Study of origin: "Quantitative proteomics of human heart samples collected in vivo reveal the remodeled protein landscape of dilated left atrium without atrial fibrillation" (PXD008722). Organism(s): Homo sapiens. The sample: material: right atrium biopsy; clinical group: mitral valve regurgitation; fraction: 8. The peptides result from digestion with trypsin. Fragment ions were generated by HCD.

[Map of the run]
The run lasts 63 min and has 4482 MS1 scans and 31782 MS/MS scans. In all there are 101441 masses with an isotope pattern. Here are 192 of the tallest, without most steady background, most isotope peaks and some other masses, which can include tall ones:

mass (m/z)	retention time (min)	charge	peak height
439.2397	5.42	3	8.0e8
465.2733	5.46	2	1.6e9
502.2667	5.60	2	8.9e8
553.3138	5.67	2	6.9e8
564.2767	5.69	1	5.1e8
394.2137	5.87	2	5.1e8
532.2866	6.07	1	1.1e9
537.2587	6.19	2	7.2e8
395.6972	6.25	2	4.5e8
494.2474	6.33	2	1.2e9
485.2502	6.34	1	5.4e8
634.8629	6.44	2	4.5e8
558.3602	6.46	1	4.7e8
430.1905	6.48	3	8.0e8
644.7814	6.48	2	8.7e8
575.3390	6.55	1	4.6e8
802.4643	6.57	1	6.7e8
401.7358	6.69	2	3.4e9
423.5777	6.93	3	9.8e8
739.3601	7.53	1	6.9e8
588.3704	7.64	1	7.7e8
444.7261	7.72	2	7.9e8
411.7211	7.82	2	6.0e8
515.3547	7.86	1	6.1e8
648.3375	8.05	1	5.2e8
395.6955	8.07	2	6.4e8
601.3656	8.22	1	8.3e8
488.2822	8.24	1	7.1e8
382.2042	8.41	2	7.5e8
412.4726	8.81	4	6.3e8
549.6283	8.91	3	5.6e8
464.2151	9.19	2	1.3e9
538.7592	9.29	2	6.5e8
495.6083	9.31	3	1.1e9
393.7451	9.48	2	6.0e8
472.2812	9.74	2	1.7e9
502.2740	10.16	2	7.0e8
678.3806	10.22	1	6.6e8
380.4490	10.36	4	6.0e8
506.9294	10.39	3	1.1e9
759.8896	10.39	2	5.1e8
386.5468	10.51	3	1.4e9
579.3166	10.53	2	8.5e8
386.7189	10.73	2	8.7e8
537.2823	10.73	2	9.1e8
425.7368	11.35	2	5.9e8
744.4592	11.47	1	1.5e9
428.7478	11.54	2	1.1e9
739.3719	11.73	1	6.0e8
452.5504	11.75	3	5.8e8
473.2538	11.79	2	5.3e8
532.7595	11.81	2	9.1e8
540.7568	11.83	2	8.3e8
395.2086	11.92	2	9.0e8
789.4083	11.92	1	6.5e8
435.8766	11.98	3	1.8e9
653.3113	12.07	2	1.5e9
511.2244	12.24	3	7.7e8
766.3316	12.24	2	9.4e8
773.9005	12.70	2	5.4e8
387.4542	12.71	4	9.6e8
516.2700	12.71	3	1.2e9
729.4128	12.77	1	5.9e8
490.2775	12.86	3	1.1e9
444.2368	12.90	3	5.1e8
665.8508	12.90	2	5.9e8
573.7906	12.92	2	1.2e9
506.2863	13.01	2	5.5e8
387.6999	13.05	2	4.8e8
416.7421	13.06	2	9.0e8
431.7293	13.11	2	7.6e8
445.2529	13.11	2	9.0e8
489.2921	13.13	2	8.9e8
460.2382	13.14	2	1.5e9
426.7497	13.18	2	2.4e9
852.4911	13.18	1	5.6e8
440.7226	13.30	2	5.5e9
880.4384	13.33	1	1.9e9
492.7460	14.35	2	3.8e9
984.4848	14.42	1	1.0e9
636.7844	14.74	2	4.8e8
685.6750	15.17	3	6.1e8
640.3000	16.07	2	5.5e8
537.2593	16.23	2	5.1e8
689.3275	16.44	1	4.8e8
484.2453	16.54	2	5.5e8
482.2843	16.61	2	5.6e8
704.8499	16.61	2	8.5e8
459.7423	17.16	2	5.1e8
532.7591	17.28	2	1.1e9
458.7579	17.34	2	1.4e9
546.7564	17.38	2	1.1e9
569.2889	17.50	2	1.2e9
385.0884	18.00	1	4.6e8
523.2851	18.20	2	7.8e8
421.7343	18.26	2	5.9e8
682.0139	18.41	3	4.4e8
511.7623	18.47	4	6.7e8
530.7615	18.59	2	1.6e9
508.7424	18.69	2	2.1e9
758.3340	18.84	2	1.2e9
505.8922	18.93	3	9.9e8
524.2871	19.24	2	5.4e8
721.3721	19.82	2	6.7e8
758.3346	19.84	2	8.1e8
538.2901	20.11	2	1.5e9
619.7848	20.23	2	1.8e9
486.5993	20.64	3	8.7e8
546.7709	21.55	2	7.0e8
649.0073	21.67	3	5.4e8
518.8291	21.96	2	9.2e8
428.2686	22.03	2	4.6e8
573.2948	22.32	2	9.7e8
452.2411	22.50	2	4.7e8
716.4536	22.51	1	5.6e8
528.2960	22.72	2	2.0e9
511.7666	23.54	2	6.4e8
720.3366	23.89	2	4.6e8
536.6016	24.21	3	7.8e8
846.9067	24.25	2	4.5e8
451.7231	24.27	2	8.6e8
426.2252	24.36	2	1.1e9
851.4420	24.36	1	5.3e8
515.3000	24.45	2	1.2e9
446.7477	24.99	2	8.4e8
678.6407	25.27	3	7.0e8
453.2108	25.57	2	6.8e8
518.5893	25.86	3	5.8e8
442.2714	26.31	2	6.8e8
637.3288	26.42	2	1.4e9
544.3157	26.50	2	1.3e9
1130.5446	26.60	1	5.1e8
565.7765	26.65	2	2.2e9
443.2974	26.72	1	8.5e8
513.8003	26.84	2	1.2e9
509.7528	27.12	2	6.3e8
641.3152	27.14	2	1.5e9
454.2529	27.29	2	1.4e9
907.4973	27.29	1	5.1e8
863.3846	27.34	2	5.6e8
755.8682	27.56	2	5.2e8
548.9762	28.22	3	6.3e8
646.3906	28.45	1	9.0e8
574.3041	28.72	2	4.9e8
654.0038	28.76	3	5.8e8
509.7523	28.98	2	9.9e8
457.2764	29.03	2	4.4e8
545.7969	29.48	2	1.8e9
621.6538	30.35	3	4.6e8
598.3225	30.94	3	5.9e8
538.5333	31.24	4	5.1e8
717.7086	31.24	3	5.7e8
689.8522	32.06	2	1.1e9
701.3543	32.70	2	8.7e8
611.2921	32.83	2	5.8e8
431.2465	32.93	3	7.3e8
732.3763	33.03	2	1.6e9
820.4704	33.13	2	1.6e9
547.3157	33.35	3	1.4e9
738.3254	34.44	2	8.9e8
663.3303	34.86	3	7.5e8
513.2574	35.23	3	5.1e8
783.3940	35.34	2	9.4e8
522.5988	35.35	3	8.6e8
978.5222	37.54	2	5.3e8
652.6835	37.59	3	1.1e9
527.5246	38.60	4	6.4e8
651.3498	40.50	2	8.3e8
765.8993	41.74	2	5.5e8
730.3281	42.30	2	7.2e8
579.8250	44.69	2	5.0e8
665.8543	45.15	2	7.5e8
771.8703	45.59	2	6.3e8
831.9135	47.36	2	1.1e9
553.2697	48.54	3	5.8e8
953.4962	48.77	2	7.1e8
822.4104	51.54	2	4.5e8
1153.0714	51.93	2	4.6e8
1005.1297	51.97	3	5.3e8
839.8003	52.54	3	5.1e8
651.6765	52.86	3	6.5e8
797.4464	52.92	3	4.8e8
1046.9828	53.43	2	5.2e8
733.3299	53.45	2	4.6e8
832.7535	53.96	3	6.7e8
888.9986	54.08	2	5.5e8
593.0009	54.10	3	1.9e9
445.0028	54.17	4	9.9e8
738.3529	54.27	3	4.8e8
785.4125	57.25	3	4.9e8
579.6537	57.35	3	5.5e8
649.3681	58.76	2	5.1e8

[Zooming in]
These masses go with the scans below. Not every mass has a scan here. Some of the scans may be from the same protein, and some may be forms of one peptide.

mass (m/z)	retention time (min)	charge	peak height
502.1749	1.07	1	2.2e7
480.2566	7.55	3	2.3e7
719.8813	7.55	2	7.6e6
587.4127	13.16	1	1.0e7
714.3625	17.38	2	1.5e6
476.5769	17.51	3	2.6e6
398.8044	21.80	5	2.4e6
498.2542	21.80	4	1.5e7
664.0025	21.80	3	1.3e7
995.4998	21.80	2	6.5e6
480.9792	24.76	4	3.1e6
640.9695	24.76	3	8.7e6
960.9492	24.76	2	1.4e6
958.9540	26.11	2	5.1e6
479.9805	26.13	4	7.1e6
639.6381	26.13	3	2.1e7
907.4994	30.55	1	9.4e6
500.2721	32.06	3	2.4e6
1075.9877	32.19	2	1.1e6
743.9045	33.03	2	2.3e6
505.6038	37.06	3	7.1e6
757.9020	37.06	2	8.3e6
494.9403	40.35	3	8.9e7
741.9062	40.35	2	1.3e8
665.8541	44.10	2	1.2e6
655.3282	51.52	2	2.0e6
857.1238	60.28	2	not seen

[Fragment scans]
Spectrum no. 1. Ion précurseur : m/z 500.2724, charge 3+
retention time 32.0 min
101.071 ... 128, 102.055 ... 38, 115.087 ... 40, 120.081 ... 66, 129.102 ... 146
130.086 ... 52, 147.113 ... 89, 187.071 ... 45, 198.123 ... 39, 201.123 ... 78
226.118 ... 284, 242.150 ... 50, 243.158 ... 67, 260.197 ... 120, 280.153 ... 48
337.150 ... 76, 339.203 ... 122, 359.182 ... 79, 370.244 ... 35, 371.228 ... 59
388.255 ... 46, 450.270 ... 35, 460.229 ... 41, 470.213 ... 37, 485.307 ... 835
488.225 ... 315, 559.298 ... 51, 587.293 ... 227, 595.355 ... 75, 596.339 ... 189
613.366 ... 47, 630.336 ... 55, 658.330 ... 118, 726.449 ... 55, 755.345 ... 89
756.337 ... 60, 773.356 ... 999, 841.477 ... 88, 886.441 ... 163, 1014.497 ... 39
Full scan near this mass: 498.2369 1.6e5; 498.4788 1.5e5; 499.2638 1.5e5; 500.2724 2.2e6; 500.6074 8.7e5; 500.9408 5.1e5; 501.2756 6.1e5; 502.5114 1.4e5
Peak identities:
- y1, 147.113
- y2, 260.197
- y3, 388.255
- y4, 485.307
- y4^2, 243.158
- y5, 613.366
- y6, 726.449
- y7, 841.477
- b2, 359.182
- b3, 488.225
- b4, 587.293
- b5, 658.330
- b6, 773.356
- b7, 886.441
- b8, 1014.497
- y1-H2O, 129.102
- y1-NH3, 130.086
- y3-H2O, 370.244
- y3-NH3, 371.228
- y5-NH3, 596.339
- b3-H2O, 470.213
- b6-H2O, 755.345
- b6-NH3, 756.337
- a3, 460.229
- a4, 559.298
- a5, 630.336
- int. AD, 187.071
- int. QP-CO, 198.123
- int. QP, 226.118
- int. LQ, 242.150
- int. LQP, 339.203
- immonium Q, 101.071
- immonium E, 102.055
ID: RW[Oxidation]EVADLQPQLK
Probability correct: 0.75
Other possibilities: anything else (confidence 0.25)
From: Cytochrome b-c1 complex subunit 2, mitochondrial (UQCRC2, P22695), if the peptide is right

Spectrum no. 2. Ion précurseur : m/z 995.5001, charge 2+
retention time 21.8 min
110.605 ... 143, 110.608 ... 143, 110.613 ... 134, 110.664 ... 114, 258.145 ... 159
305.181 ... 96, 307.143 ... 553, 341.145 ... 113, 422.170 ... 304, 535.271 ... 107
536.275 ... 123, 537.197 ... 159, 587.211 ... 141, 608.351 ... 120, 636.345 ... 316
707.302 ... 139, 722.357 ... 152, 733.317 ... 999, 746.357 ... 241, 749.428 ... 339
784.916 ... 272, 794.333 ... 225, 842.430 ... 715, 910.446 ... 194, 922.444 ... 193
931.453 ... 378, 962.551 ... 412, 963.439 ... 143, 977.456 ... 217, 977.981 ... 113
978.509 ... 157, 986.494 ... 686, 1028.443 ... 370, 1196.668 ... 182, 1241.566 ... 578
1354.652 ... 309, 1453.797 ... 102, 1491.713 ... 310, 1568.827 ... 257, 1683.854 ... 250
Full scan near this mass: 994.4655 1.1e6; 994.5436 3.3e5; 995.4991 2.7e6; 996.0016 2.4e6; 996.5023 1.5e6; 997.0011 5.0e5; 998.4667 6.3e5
Peak identities:
- y2, 307.143
- y3, 422.170
- y4, 537.197
- y6, 707.302
- y7, 794.333
- y9, 1028.443
- y11, 1241.566
- y12, 1354.652
- y13, 1491.713
- y13^2, 746.357
- y16^2, 910.446
- b3, 258.145
- b6, 636.345
- b7, 749.428
- b9, 962.551
- b11, 1196.668
- b14, 1453.797
- b15, 1568.827
- b15^2, 784.916
- b16, 1683.854
- b16^2, 842.430
- b17^2, 922.444
- a6, 608.351
- precursor-H2O^2, 986.494
ID: GLSLQHIGRPHSGIDDC[Carbamidomethyl]K
Probability correct: 0.99
Other possibilities: none found
From: ERI1 exoribonuclease 3 (ERI3, O43414)

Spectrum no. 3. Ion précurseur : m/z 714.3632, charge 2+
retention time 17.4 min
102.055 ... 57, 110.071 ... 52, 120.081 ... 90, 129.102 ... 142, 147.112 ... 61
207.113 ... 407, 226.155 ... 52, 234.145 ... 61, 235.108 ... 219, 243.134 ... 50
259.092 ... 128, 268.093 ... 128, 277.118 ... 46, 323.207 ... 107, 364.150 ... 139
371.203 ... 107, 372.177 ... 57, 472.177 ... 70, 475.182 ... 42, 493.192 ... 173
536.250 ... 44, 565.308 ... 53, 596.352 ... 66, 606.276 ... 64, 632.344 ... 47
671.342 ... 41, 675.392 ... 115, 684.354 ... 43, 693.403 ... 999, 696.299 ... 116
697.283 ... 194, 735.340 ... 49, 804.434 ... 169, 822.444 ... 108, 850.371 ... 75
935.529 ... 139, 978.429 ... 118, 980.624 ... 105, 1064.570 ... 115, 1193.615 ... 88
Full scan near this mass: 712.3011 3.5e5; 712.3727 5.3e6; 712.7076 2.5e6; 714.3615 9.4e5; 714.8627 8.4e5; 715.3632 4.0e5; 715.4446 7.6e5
Peak identities:
- y1, 147.112
- y2, 234.145
- y3, 371.203
- y5, 596.352
- y6, 693.403
- y7, 822.444
- y8, 935.529
- y9, 1064.570
- y10, 1193.615
- b2, 235.108
- b3, 364.150
- b4, 493.192
- b5, 606.276
- y1-H2O, 129.102
- y6-H2O, 675.392
- y7-H2O, 804.434
- b4-H2O, 475.182
- a2, 207.113
- int. PK, 226.155
- int. EL, 243.134
- int. EE, 259.092
- int. FE, 277.118
- int. PPK, 323.207
- int. EEL, 372.177
- immonium E, 102.055
- immonium H, 110.071
- immonium F, 120.081
ID: SFEELEPPKHSK
Probability correct: 0.99
Other possibilities: none found
From: Phosphorylase b kinase regulatory subunit beta (PHKB, Q93100)

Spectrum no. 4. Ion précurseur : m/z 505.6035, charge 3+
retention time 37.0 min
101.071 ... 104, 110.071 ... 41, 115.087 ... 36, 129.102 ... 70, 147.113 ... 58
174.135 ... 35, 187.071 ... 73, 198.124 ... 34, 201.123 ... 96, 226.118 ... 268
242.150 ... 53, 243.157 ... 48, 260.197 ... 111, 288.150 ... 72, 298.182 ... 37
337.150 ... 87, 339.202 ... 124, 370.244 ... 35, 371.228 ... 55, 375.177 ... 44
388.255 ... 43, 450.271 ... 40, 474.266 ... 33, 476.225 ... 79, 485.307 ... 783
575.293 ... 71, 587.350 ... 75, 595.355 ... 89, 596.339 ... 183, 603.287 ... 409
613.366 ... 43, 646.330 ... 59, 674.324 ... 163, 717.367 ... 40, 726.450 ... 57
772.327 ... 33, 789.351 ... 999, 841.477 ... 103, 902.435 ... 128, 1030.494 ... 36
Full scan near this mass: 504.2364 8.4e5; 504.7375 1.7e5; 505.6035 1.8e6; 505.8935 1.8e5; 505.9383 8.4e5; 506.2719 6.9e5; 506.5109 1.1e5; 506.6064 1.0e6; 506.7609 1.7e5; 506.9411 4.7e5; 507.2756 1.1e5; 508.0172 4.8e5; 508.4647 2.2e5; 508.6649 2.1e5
Peak identities:
- y1, 147.113
- y2, 260.197
- y3, 388.255
- y4, 485.307
- y4^2, 243.157
- y5, 613.366
- y6, 726.450
- y7, 841.477
- b2, 375.177
- b4, 603.287
- b5, 674.324
- b6, 789.351
- b7, 902.435
- b8, 1030.494
- y1-H2O, 129.102
- y3-H2O, 370.244
- y3-NH3, 371.228
- y5-NH3, 596.339
- b6-NH3, 772.327
- a3, 476.225
- a4, 575.293
- a5, 646.330
- int. AD, 187.071
- int. QP-CO, 198.124
- int. QP, 226.118
- int. LQ, 242.150
- int. LQP, 339.202
- immonium Q, 101.071
ID: RW[Dioxidation]EVADLQPQLK
Probability correct: 0.85
Other possibilities: anything else (confidence 0.15)
From: Cytochrome b-c1 complex subunit 2, mitochondrial (UQCRC2, P22695)

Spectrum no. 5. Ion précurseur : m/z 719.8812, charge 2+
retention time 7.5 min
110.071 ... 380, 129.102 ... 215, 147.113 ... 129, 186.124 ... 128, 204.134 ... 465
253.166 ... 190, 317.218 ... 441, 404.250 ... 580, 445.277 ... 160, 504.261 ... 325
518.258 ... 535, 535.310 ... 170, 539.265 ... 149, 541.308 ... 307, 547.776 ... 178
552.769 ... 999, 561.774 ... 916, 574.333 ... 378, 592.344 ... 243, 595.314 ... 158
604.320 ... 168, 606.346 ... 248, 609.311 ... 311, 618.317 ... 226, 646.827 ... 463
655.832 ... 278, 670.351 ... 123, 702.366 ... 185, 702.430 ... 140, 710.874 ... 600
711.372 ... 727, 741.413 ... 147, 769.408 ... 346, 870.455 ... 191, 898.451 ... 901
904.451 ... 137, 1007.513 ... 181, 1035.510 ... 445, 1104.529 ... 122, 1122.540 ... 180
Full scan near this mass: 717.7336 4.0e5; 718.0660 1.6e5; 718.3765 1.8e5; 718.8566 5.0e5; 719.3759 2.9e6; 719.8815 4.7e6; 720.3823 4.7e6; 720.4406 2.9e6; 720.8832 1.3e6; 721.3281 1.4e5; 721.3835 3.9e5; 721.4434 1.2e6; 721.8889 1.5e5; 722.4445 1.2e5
Peak identities:
- y1, 147.113
- y2, 204.134
- y3, 317.218
- y4, 404.250
- y5, 541.308
- y6, 670.351
- y8, 904.451
- b4, 535.310
- b5, 606.346
- b6, 769.408
- b7, 898.451
- b8, 1035.510
- b8^2, 518.258
- b9, 1122.540
- b9^2, 561.774
- b10^2, 618.317
- b11^2, 646.827
- y1-H2O, 129.102
- y2-H2O, 186.124
- b2-NH3, 253.166
- b9-H2O, 1104.529
- b9-H2O^2, 552.769
- b10-H2O^2, 609.311
- a6, 741.413
- a7, 870.455
- a8, 1007.513
- precursor-H2O^2, 710.874
- precursor-NH3^2, 711.372
- immonium H, 110.071
ID: LRQHAYEHSLGK
Probability correct: 0.99
Other possibilities: none found
From: Perilipin-3 (PLIN3, O60664)

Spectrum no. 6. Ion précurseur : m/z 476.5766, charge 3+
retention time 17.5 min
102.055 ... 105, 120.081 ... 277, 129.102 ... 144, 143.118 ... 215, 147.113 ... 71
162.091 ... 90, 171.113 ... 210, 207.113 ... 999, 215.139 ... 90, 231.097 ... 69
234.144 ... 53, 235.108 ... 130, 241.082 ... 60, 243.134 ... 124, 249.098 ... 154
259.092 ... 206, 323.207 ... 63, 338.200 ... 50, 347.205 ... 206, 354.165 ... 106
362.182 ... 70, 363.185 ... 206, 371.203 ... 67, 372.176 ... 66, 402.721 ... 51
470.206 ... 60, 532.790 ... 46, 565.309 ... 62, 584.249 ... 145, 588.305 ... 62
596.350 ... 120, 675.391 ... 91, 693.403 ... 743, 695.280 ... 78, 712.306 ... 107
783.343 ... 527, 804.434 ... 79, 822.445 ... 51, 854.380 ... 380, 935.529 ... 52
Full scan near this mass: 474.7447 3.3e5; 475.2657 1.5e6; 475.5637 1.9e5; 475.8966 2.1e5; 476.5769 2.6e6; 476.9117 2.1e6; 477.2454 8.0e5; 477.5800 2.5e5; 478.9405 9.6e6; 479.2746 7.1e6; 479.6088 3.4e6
Same neutral mass as scan 3, at another charge and at about the same time. Shared peaks include that scan's b2, y1, y2, y3, y5, y6, y7 and y8.
Peak identities:
- y1, 147.113
- y2, 234.144
- y3, 371.203
- y5, 596.350
- y6, 693.403
- y6^2, 347.205
- y7, 822.445
- y8, 935.529
- y9^2, 532.790
- b2, 235.108
- y1-H2O, 129.102
- y6-H2O, 675.391
- y6-H2O^2, 338.200
- y7-H2O, 804.434
- y7-H2O^2, 402.721
- y10-H2O^2, 588.305
- a2, 207.113
- int. EL-CO, 215.139
- int. EE-CO, 231.097
- int. EE-H2O, 241.082
- int. EL, 243.134
- int. EE, 259.092
- int. PPK, 323.207
- int. EEL-H2O, 354.165
- int. EEL, 372.176
- immonium E, 102.055
- immonium F, 120.081
ID: SFEELEPPKHSK
Probability correct: 0.99
Other possibilities: none found
From: Phosphorylase b kinase regulatory subunit beta (PHKB, Q93100)

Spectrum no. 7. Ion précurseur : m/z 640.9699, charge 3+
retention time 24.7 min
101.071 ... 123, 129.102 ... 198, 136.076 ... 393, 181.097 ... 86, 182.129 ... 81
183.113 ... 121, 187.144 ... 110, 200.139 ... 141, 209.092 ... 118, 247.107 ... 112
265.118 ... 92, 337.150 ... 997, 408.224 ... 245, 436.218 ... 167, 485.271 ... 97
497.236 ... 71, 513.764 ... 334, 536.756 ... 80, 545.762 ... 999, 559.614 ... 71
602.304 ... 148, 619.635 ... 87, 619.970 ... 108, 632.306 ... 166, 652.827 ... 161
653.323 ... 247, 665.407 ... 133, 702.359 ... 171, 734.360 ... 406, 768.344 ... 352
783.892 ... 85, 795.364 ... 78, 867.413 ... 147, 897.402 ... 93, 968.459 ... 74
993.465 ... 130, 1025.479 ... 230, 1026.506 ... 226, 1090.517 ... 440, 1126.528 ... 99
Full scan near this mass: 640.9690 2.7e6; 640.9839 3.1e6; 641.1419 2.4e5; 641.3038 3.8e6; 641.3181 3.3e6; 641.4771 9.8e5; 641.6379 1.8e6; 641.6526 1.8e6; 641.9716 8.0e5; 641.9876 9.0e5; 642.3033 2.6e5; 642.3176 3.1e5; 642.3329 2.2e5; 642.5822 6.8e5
Peak identities:
- y4, 653.323
- y5, 768.344
- y6, 867.413
- y7, 968.459
- y8, 1025.479
- y9, 1126.528
- b5, 485.271
- b6, 632.306
- b7, 795.364
- y1-H2O, 129.102
- precursor-CH4SO^3, 619.635
- immonium Y, 136.076
- precursor-CH4SO^3 13C, 619.970
ID: KGADIM[Oxidation]YTGTVDC[Carbamidomethyl]W[Trp->Kynurenin]RK
Probability correct: 0.85
Other possibilities: anything else (confidence 0.15)
From: ADP/ATP translocase 1 (SLC25A4, P12235) (or a close relative)

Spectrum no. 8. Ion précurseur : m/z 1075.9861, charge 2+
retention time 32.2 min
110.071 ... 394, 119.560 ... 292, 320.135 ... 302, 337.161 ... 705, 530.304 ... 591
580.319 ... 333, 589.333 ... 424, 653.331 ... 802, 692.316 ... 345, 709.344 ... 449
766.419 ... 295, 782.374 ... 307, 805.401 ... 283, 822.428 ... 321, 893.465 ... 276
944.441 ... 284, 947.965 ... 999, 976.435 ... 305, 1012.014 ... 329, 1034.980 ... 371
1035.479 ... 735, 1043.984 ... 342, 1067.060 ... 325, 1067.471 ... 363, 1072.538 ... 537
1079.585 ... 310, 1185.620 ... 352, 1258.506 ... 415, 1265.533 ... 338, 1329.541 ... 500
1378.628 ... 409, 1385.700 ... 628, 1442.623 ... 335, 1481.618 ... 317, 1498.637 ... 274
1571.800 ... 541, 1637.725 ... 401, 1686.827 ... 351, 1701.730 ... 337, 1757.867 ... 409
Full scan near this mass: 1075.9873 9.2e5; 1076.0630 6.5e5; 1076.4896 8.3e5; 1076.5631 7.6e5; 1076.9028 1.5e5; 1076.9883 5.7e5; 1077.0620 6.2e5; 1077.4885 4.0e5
Peak identities:
- y5, 653.331
- y6, 782.374
- y10, 1258.506
- y11, 1329.541
- y12, 1442.623
- y14, 1701.730
- y16^2, 976.435
- b3, 337.161
- b6, 709.344
- b7, 822.428
- b8, 893.465
- b13, 1498.637
- y5-CH4SO, 589.333
- y12-CH4SO, 1378.628
- y14-CH4SO, 1637.725
- y16-CH4SO^2, 944.441
- b3-NH3, 320.135
- b6-NH3, 692.316
- b7-NH3, 805.401
- b13-NH3, 1481.618
- precursor-CH4SO^2, 1043.984
- precursor-NH3^2, 1067.471
- immonium H, 110.071
ID: QAHLC[Carbamidomethyl]VLASNC[Carbamidomethyl]DEPM[Oxidation]YVK
Probability correct: 0.90
Other possibilities: none found
From: Small ribosomal subunit protein eS12 (RPS12, P25398)
Probable second peptide in the scan: KKHADSVAELGEQIDNLQR (2+, m/z 1076.06): y4 530.304, b5 580.319, b7 766.419, y9 1072.538, b10 1079.585, y10 1185.620, y12 1385.700, y14 1571.800, y15 1686.827, y16 1757.867

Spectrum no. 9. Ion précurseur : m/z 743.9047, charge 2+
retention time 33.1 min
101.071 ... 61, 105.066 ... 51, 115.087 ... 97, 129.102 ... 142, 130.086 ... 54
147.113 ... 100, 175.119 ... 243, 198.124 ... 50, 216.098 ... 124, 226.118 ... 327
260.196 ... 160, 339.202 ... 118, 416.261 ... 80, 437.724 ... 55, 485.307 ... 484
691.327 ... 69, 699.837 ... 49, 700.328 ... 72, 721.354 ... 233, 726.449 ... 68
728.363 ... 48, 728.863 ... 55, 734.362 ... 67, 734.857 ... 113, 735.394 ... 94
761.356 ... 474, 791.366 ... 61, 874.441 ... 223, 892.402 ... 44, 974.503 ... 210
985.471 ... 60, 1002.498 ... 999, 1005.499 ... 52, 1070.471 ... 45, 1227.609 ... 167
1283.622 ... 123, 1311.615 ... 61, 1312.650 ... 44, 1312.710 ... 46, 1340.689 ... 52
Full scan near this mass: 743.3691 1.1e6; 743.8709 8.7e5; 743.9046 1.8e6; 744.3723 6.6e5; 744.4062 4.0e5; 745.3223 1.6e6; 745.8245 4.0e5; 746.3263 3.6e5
Peak identities:
- y1, 147.113
- y2, 260.196
- y4, 485.307
- y6, 726.449
- b6, 761.356
- b7, 874.441
- b7^2, 437.724
- b8, 1002.498
- b10, 1227.609
- b11, 1340.689
- y1-H2O, 129.102
- y1-NH3, 130.086
- b8-NH3, 985.471
- a8, 974.503
- precursor-NH3^2, 735.394
- int. QP-CO, 198.124
- int. QP, 226.118
- int. LQP, 339.202
- immonium Q, 101.071
ID: RW[Trp->Kynurenin]EVADLQPQLK
Probability correct: 0.35
Other possibilities: anything else (confidence 0.65)
From: Cytochrome b-c1 complex subunit 2, mitochondrial (UQCRC2, P22695), if the peptide is right

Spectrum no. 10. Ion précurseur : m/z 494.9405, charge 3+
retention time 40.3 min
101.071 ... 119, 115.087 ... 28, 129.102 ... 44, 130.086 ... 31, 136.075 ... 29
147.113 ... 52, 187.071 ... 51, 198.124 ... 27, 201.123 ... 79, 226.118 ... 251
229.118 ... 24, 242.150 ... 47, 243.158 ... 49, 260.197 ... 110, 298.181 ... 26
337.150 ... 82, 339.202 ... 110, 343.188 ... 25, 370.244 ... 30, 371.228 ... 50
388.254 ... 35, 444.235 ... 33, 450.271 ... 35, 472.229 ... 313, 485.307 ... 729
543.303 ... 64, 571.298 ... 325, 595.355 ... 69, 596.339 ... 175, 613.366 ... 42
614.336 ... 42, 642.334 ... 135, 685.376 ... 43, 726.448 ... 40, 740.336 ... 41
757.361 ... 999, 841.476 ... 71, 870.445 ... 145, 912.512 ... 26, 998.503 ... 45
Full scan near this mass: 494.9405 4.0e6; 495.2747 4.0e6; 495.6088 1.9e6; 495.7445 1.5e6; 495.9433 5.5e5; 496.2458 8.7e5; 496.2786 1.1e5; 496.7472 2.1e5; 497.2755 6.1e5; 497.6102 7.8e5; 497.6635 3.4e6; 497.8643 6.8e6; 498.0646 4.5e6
Compared with scan 4, the neutral mass is about 31.99 Da lighter. The peaks in common include scan 4's y1, y2, y3, y4, y4^2, y5, y6 and y7. Moved by the same mass: that scan's b2 to 343.188, b4 to 571.298, b5 to 642.334, b6 to 757.361, b7 to 870.445.
Peak identities:
- y1, 147.113
- y2, 260.197
- y3, 388.254
- y4, 485.307
- y4^2, 243.158
- y5, 613.366
- y6, 726.448
- y7, 841.476
- y8, 912.512
- b2, 343.188
- b3, 472.229
- b4, 571.298
- b5, 642.334
- b6, 757.361
- b7, 870.445
- b8, 998.503
- y1-H2O, 129.102
- y1-NH3, 130.086
- y3-H2O, 370.244
- y3-NH3, 371.228
- y5-NH3, 596.339
- b6-NH3, 740.336
- a3, 444.235
- a4, 543.303
- a5, 614.336
- int. AD, 187.071
- int. QP-CO, 198.124
- int. EV-CO, 201.123
- int. QP, 226.118
- int. EV, 229.118
- int. LQ, 242.150
- int. LQP, 339.202
- immonium Q, 101.071
ID: RWEVADLQPQLK
Probability correct: 0.99
Other possibilities: none found
From: Cytochrome b-c1 complex subunit 2, mitochondrial (UQCRC2, P22695)

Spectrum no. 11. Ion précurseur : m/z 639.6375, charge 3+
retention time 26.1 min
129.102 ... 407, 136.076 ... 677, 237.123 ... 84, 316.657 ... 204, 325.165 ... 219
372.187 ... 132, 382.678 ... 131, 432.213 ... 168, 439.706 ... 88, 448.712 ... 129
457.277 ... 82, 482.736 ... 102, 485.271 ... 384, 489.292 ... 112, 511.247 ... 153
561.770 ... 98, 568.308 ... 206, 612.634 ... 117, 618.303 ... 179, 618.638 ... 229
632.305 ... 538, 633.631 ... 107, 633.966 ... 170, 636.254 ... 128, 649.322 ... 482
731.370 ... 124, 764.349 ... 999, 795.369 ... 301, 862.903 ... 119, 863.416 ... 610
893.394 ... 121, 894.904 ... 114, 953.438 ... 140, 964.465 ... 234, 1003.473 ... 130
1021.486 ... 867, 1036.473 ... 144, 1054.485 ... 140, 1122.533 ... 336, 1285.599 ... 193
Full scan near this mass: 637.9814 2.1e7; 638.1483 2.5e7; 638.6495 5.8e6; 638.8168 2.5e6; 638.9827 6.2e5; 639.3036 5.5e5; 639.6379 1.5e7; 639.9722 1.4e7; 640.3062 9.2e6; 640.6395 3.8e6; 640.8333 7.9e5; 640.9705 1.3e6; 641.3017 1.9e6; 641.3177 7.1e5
Against scan 7, this peptide measures about 4.00 Da lighter. Shared peaks include that scan's b5, b6 and b7. Moved by the same mass: scan 7's y4 to 649.322, y5 to 764.349, y6 to 863.416, y7 to 964.465, y8 to 1021.486.
Peak identities:
- y3, 489.292
- y4, 649.322
- y4^2, 325.165
- y5, 764.349
- y5^2, 382.678
- y6, 863.416
- y6^2, 432.213
- y7, 964.465
- y7^2, 482.736
- y8, 1021.486
- y8^2, 511.247
- y9, 1122.533
- y9^2, 561.770
- y10, 1285.599
- y15^2, 894.904
- b4, 372.187
- b5, 485.271
- b6, 632.305
- b6^2, 316.657
- b7, 795.369
- b8^2, 448.712
- b9, 953.438
- b10, 1054.485
- y1-H2O, 129.102
- y8-H2O, 1003.473
- y15-CH4SO^2, 862.903
- b6-CH4SO, 568.308
- b7-CH4SO, 731.370
- b8-H2O^2, 439.706
- b10-H2O, 1036.473
- a5, 457.277
- precursor-CH4SO^3, 618.303
- precursor-H2O^3, 633.631
- precursor-NH3^3, 633.966
- immonium Y, 136.076
- precursor-CH4SO^3 13C, 618.638
ID: KGADIM[Oxidation]YTGTVDC[Carbamidomethyl]WRK
Probability correct: 0.99
Other possibilities: none found
From: ADP/ATP translocase 1 (SLC25A4, P12235) (or a close relative)

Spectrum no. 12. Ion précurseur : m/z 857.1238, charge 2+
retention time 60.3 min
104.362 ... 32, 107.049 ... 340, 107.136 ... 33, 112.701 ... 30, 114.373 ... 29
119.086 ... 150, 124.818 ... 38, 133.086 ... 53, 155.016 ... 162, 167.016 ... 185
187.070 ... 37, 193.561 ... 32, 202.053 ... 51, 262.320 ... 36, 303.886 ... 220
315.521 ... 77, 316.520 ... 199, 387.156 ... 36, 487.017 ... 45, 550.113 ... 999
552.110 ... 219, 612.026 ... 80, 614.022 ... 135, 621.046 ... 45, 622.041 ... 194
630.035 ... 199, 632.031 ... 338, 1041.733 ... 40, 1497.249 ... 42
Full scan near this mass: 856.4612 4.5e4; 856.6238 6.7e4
Peak identities: no assignments
ID: no peptide assigned

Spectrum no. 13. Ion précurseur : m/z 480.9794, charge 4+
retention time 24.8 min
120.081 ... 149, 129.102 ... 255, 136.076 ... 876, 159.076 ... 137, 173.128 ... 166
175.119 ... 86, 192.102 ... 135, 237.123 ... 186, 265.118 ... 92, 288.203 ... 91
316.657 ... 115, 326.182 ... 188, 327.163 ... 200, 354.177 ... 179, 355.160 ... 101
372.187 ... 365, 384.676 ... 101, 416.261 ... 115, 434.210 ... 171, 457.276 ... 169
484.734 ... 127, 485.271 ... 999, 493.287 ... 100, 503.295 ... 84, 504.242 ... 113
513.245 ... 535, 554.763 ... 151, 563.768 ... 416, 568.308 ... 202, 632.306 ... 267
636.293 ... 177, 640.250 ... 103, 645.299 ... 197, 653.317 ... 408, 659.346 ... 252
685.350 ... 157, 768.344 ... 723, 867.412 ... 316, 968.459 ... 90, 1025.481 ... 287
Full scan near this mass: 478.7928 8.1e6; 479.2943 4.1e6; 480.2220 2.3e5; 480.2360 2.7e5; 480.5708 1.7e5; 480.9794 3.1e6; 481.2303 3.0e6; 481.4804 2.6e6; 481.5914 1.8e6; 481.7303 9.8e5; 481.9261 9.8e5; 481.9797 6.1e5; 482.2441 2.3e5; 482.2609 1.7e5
The same neutral mass as scan 7, at another charge and at about the same time. Shared peaks include that scan's b5, b6, y4, y5, y6, y7 and y8.
Peak identities:
- y3, 493.287
- y4, 653.317
- y4^2, 327.163
- y5, 768.344
- y5^2, 384.676
- y6, 867.412
- y6^2, 434.210
- y7, 968.459
- y7^2, 484.734
- y8, 1025.481
- y8^2, 513.245
- y9^2, 563.768
- y10^2, 645.299
- b4, 372.187
- b5, 485.271
- b6, 632.306
- b6^2, 316.657
- y1-H2O, 129.102
- y4-NH3, 636.293
- y8-H2O^2, 504.242
- y9-H2O^2, 554.763
- b3-H2O^2, 120.081
- b4-H2O, 354.177
- b4-NH3, 355.160
- b6-CH4SO, 568.308
- a5, 457.276
- int. TG, 159.076
- int. YT-CO, 237.123
- int. YT, 265.118
- immonium Y, 136.076
ID: KGADIM[Oxidation]YTGTVDC[Carbamidomethyl]W[Trp->Kynurenin]RK
Probability correct: 0.90
Other possibilities: none found
From: ADP/ATP translocase 1 (SLC25A4, P12235) (or a close relative)

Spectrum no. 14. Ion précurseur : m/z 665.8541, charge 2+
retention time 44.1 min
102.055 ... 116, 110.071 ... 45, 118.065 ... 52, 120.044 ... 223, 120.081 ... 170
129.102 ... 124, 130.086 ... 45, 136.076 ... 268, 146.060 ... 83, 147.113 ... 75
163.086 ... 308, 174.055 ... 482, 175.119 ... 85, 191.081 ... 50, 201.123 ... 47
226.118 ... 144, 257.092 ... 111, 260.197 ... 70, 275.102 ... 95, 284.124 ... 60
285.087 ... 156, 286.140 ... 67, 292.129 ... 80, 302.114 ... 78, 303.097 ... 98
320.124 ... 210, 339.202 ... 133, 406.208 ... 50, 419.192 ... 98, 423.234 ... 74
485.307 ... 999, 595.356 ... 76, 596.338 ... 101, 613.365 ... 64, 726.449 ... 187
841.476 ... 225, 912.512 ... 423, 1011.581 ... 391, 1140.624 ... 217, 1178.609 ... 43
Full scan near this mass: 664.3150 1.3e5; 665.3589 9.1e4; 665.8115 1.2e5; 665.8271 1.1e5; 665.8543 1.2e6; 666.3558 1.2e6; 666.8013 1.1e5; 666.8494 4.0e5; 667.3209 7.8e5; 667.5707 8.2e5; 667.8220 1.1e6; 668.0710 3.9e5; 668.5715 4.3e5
Compared with scan 10, the neutral mass is about 152.11 Da lighter. Recurring here: that scan's y1, y2, y4, y5, y6, y7 and y8. Moved by the same mass: scan 10's b3 to 320.124 (b2 here), b4 to 419.192 (b3 here).
Peak identities:
- y1, 147.113
- y2, 260.197
- y4, 485.307
- y5, 613.365
- y6, 726.449
- y7, 841.476
- y8, 912.512
- y9, 1011.581
- y10, 1140.624
- b2, 320.124
- b3, 419.192
- y1-H2O, 129.102
- y1-NH3, 130.086
- y5-NH3, 596.338
- b2-H2O, 302.114
- a1, 163.086
- a2, 292.129
- int. QP, 226.118
- int. VAD, 286.140
- int. LQP, 339.202
- immonium E, 102.055
ID: W[Trp->Kynurenin]EVADLQPQLK
Probability correct: 0.90
Other possibilities: none found
From: Cytochrome b-c1 complex subunit 2, mitochondrial (UQCRC2, P22695)

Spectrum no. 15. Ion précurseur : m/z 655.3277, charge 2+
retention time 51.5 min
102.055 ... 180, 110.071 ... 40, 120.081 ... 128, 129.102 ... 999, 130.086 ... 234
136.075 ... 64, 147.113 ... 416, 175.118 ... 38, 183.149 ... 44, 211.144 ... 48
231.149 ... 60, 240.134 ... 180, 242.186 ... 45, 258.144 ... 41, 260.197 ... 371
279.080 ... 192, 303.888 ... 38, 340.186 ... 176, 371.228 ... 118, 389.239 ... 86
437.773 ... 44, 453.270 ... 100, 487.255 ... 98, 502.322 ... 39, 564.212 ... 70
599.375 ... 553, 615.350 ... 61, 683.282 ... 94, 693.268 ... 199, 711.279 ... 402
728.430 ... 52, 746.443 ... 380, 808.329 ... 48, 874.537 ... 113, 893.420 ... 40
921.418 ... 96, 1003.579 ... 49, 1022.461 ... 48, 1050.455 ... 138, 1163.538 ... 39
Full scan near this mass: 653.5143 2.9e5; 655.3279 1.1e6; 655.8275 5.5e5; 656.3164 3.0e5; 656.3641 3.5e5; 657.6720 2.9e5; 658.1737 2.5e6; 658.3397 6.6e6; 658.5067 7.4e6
Peak identities:
- y1, 147.113
- y2, 260.197
- y3, 389.239
- y4, 502.322
- y5, 599.375
- y6, 746.443
- y7, 874.537
- y7^2, 437.773
- y8, 1003.579
- b4, 564.212
- b5, 711.279
- b6, 808.329
- b7, 921.418
- b8, 1050.455
- b9, 1163.538
- y1-H2O, 129.102
- y1-NH3, 130.086
- y2-H2O, 242.186
- y3-H2O, 371.228
- y6-H2O, 728.430
- b5-H2O, 693.268
- a2, 279.080
- a5, 683.282
- a7, 893.420
- a8, 1022.461
- int. PL-CO, 183.149
- int. PL, 211.144
- int. EK-H2O, 240.134
- int. EK, 258.144
- int. PLE, 340.186
- int. PLEL, 453.270
- int. FPLE, 487.255
- immonium E, 102.055
- immonium F, 120.081
- immonium Y, 136.075
ID: C[Pyro-carbamidomethyl]YEKFPLELK
Probability correct: 0.75
Other possibilities: anything else (confidence 0.25)
From: LIM and senescent cell antigen-like-containing domain protein 2 (LIMS2, Q7Z4I7) (or a close relative), if the peptide is right

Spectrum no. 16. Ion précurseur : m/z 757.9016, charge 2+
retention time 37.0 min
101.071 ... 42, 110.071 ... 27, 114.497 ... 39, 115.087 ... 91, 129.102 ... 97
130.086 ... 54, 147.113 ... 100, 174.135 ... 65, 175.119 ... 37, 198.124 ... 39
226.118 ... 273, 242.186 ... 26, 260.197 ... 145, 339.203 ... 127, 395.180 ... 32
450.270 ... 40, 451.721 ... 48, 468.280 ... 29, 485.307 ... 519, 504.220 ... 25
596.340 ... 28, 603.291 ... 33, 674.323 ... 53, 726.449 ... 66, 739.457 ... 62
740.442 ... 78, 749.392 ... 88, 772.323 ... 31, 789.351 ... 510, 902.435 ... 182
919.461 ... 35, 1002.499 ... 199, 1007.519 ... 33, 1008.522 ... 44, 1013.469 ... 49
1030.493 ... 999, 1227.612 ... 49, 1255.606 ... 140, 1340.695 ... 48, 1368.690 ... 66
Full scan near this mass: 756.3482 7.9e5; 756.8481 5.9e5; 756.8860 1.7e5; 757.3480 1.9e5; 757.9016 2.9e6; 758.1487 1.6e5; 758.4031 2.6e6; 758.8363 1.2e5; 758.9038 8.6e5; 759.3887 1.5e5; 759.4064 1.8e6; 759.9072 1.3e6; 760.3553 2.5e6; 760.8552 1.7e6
Same neutral mass as scan 4, at another charge and at about the same time. Recurring here: scan 4's b5, b6, b7, b8, y1, y2, y4 and y6.
Peak identities:
- y1, 147.113
- y2, 260.197
- y4, 485.307
- y6, 726.449
- b3, 504.220
- b4, 603.291
- b5, 674.323
- b6, 789.351
- b6^2, 395.180
- b7, 902.435
- b7^2, 451.721
- b8, 1030.493
- b10, 1255.606
- b11, 1368.690
- y1-H2O, 129.102
- y1-NH3, 130.086
- y2-H2O, 242.186
- y4-NH3, 468.280
- y5-NH3, 596.340
- b6-NH3, 772.323
- b8-NH3, 1013.469
- a8, 1002.499
- a10, 1227.612
- a11, 1340.695
- precursor-NH3^2, 749.392
- int. QP-CO, 198.124
- int. QP, 226.118
- int. LQP, 339.203
- immonium Q, 101.071
ID: RW[Dioxidation]EVADLQPQLK
Probability correct: 0.85
Other possibilities: anything else (confidence 0.15)
From: Cytochrome b-c1 complex subunit 2, mitochondrial (UQCRC2, P22695)

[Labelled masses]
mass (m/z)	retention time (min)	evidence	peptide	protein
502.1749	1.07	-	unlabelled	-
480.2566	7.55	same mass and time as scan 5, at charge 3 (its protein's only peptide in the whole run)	LRQHAYEHSLGK	PLIN3 (rests on one peptide)
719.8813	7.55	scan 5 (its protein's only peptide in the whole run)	LRQHAYEHSLGK	PLIN3 (rests on one peptide)
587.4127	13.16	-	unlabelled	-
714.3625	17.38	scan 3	SFEELEPPKHSK	PHKB
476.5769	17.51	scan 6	SFEELEPPKHSK	PHKB
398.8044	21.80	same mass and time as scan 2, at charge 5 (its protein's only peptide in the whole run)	GLSLQHIGRPHSGIDDC[Carbamidomethyl]K	ERI3 (rests on one peptide)
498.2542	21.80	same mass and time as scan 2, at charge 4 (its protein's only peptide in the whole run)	GLSLQHIGRPHSGIDDC[Carbamidomethyl]K	ERI3 (rests on one peptide)
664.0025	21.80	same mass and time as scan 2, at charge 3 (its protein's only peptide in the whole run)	GLSLQHIGRPHSGIDDC[Carbamidomethyl]K	ERI3 (rests on one peptide)
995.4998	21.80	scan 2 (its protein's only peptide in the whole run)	GLSLQHIGRPHSGIDDC[Carbamidomethyl]K	ERI3 (rests on one peptide)
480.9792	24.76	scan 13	KGADIM[Oxidation]YTGTVDC[Carbamidomethyl]W[Trp->Kynurenin]RK	SLC25A4 (or a close relative)
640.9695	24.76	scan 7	KGADIM[Oxidation]YTGTVDC[Carbamidomethyl]W[Trp->Kynurenin]RK	SLC25A4 (or a close relative)
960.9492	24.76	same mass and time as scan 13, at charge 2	KGADIM[Oxidation]YTGTVDC[Carbamidomethyl]W[Trp->Kynurenin]RK	SLC25A4 (or a close relative)
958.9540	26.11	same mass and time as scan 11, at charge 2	KGADIM[Oxidation]YTGTVDC[Carbamidomethyl]WRK	SLC25A4 (or a close relative)
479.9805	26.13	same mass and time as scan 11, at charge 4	KGADIM[Oxidation]YTGTVDC[Carbamidomethyl]WRK	SLC25A4 (or a close relative)
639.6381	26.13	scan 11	KGADIM[Oxidation]YTGTVDC[Carbamidomethyl]WRK	SLC25A4 (or a close relative)
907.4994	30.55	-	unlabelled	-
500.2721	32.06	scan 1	RW[Oxidation]EVADLQPQLK (uncertain)	UQCRC2, if the peptide is right
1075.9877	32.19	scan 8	QAHLC[Carbamidomethyl]VLASNC[Carbamidomethyl]DEPM[Oxidation]YVK	RPS12
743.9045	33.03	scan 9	RW[Trp->Kynurenin]EVADLQPQLK (only a guess)	UQCRC2, if the peptide is right
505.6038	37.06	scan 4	RW[Dioxidation]EVADLQPQLK	UQCRC2
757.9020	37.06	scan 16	RW[Dioxidation]EVADLQPQLK	UQCRC2
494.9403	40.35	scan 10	RWEVADLQPQLK	UQCRC2
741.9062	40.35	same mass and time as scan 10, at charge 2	RWEVADLQPQLK	UQCRC2
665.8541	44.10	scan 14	W[Trp->Kynurenin]EVADLQPQLK	UQCRC2
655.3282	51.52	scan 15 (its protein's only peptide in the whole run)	C[Pyro-carbamidomethyl]YEKFPLELK (uncertain)	LIMS2 (or a close relative), if the peptide is right (rests on one peptide)
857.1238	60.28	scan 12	unlabelled	-

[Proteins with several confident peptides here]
- Scans 4, 10, 14 and 16: 2 peptides of Cytochrome b-c1 complex subunit 2, mitochondrial (UQCRC2, P22695). These scans cover residues 148-159 of its 453 residues. Scans 1 and 9 may belong here too.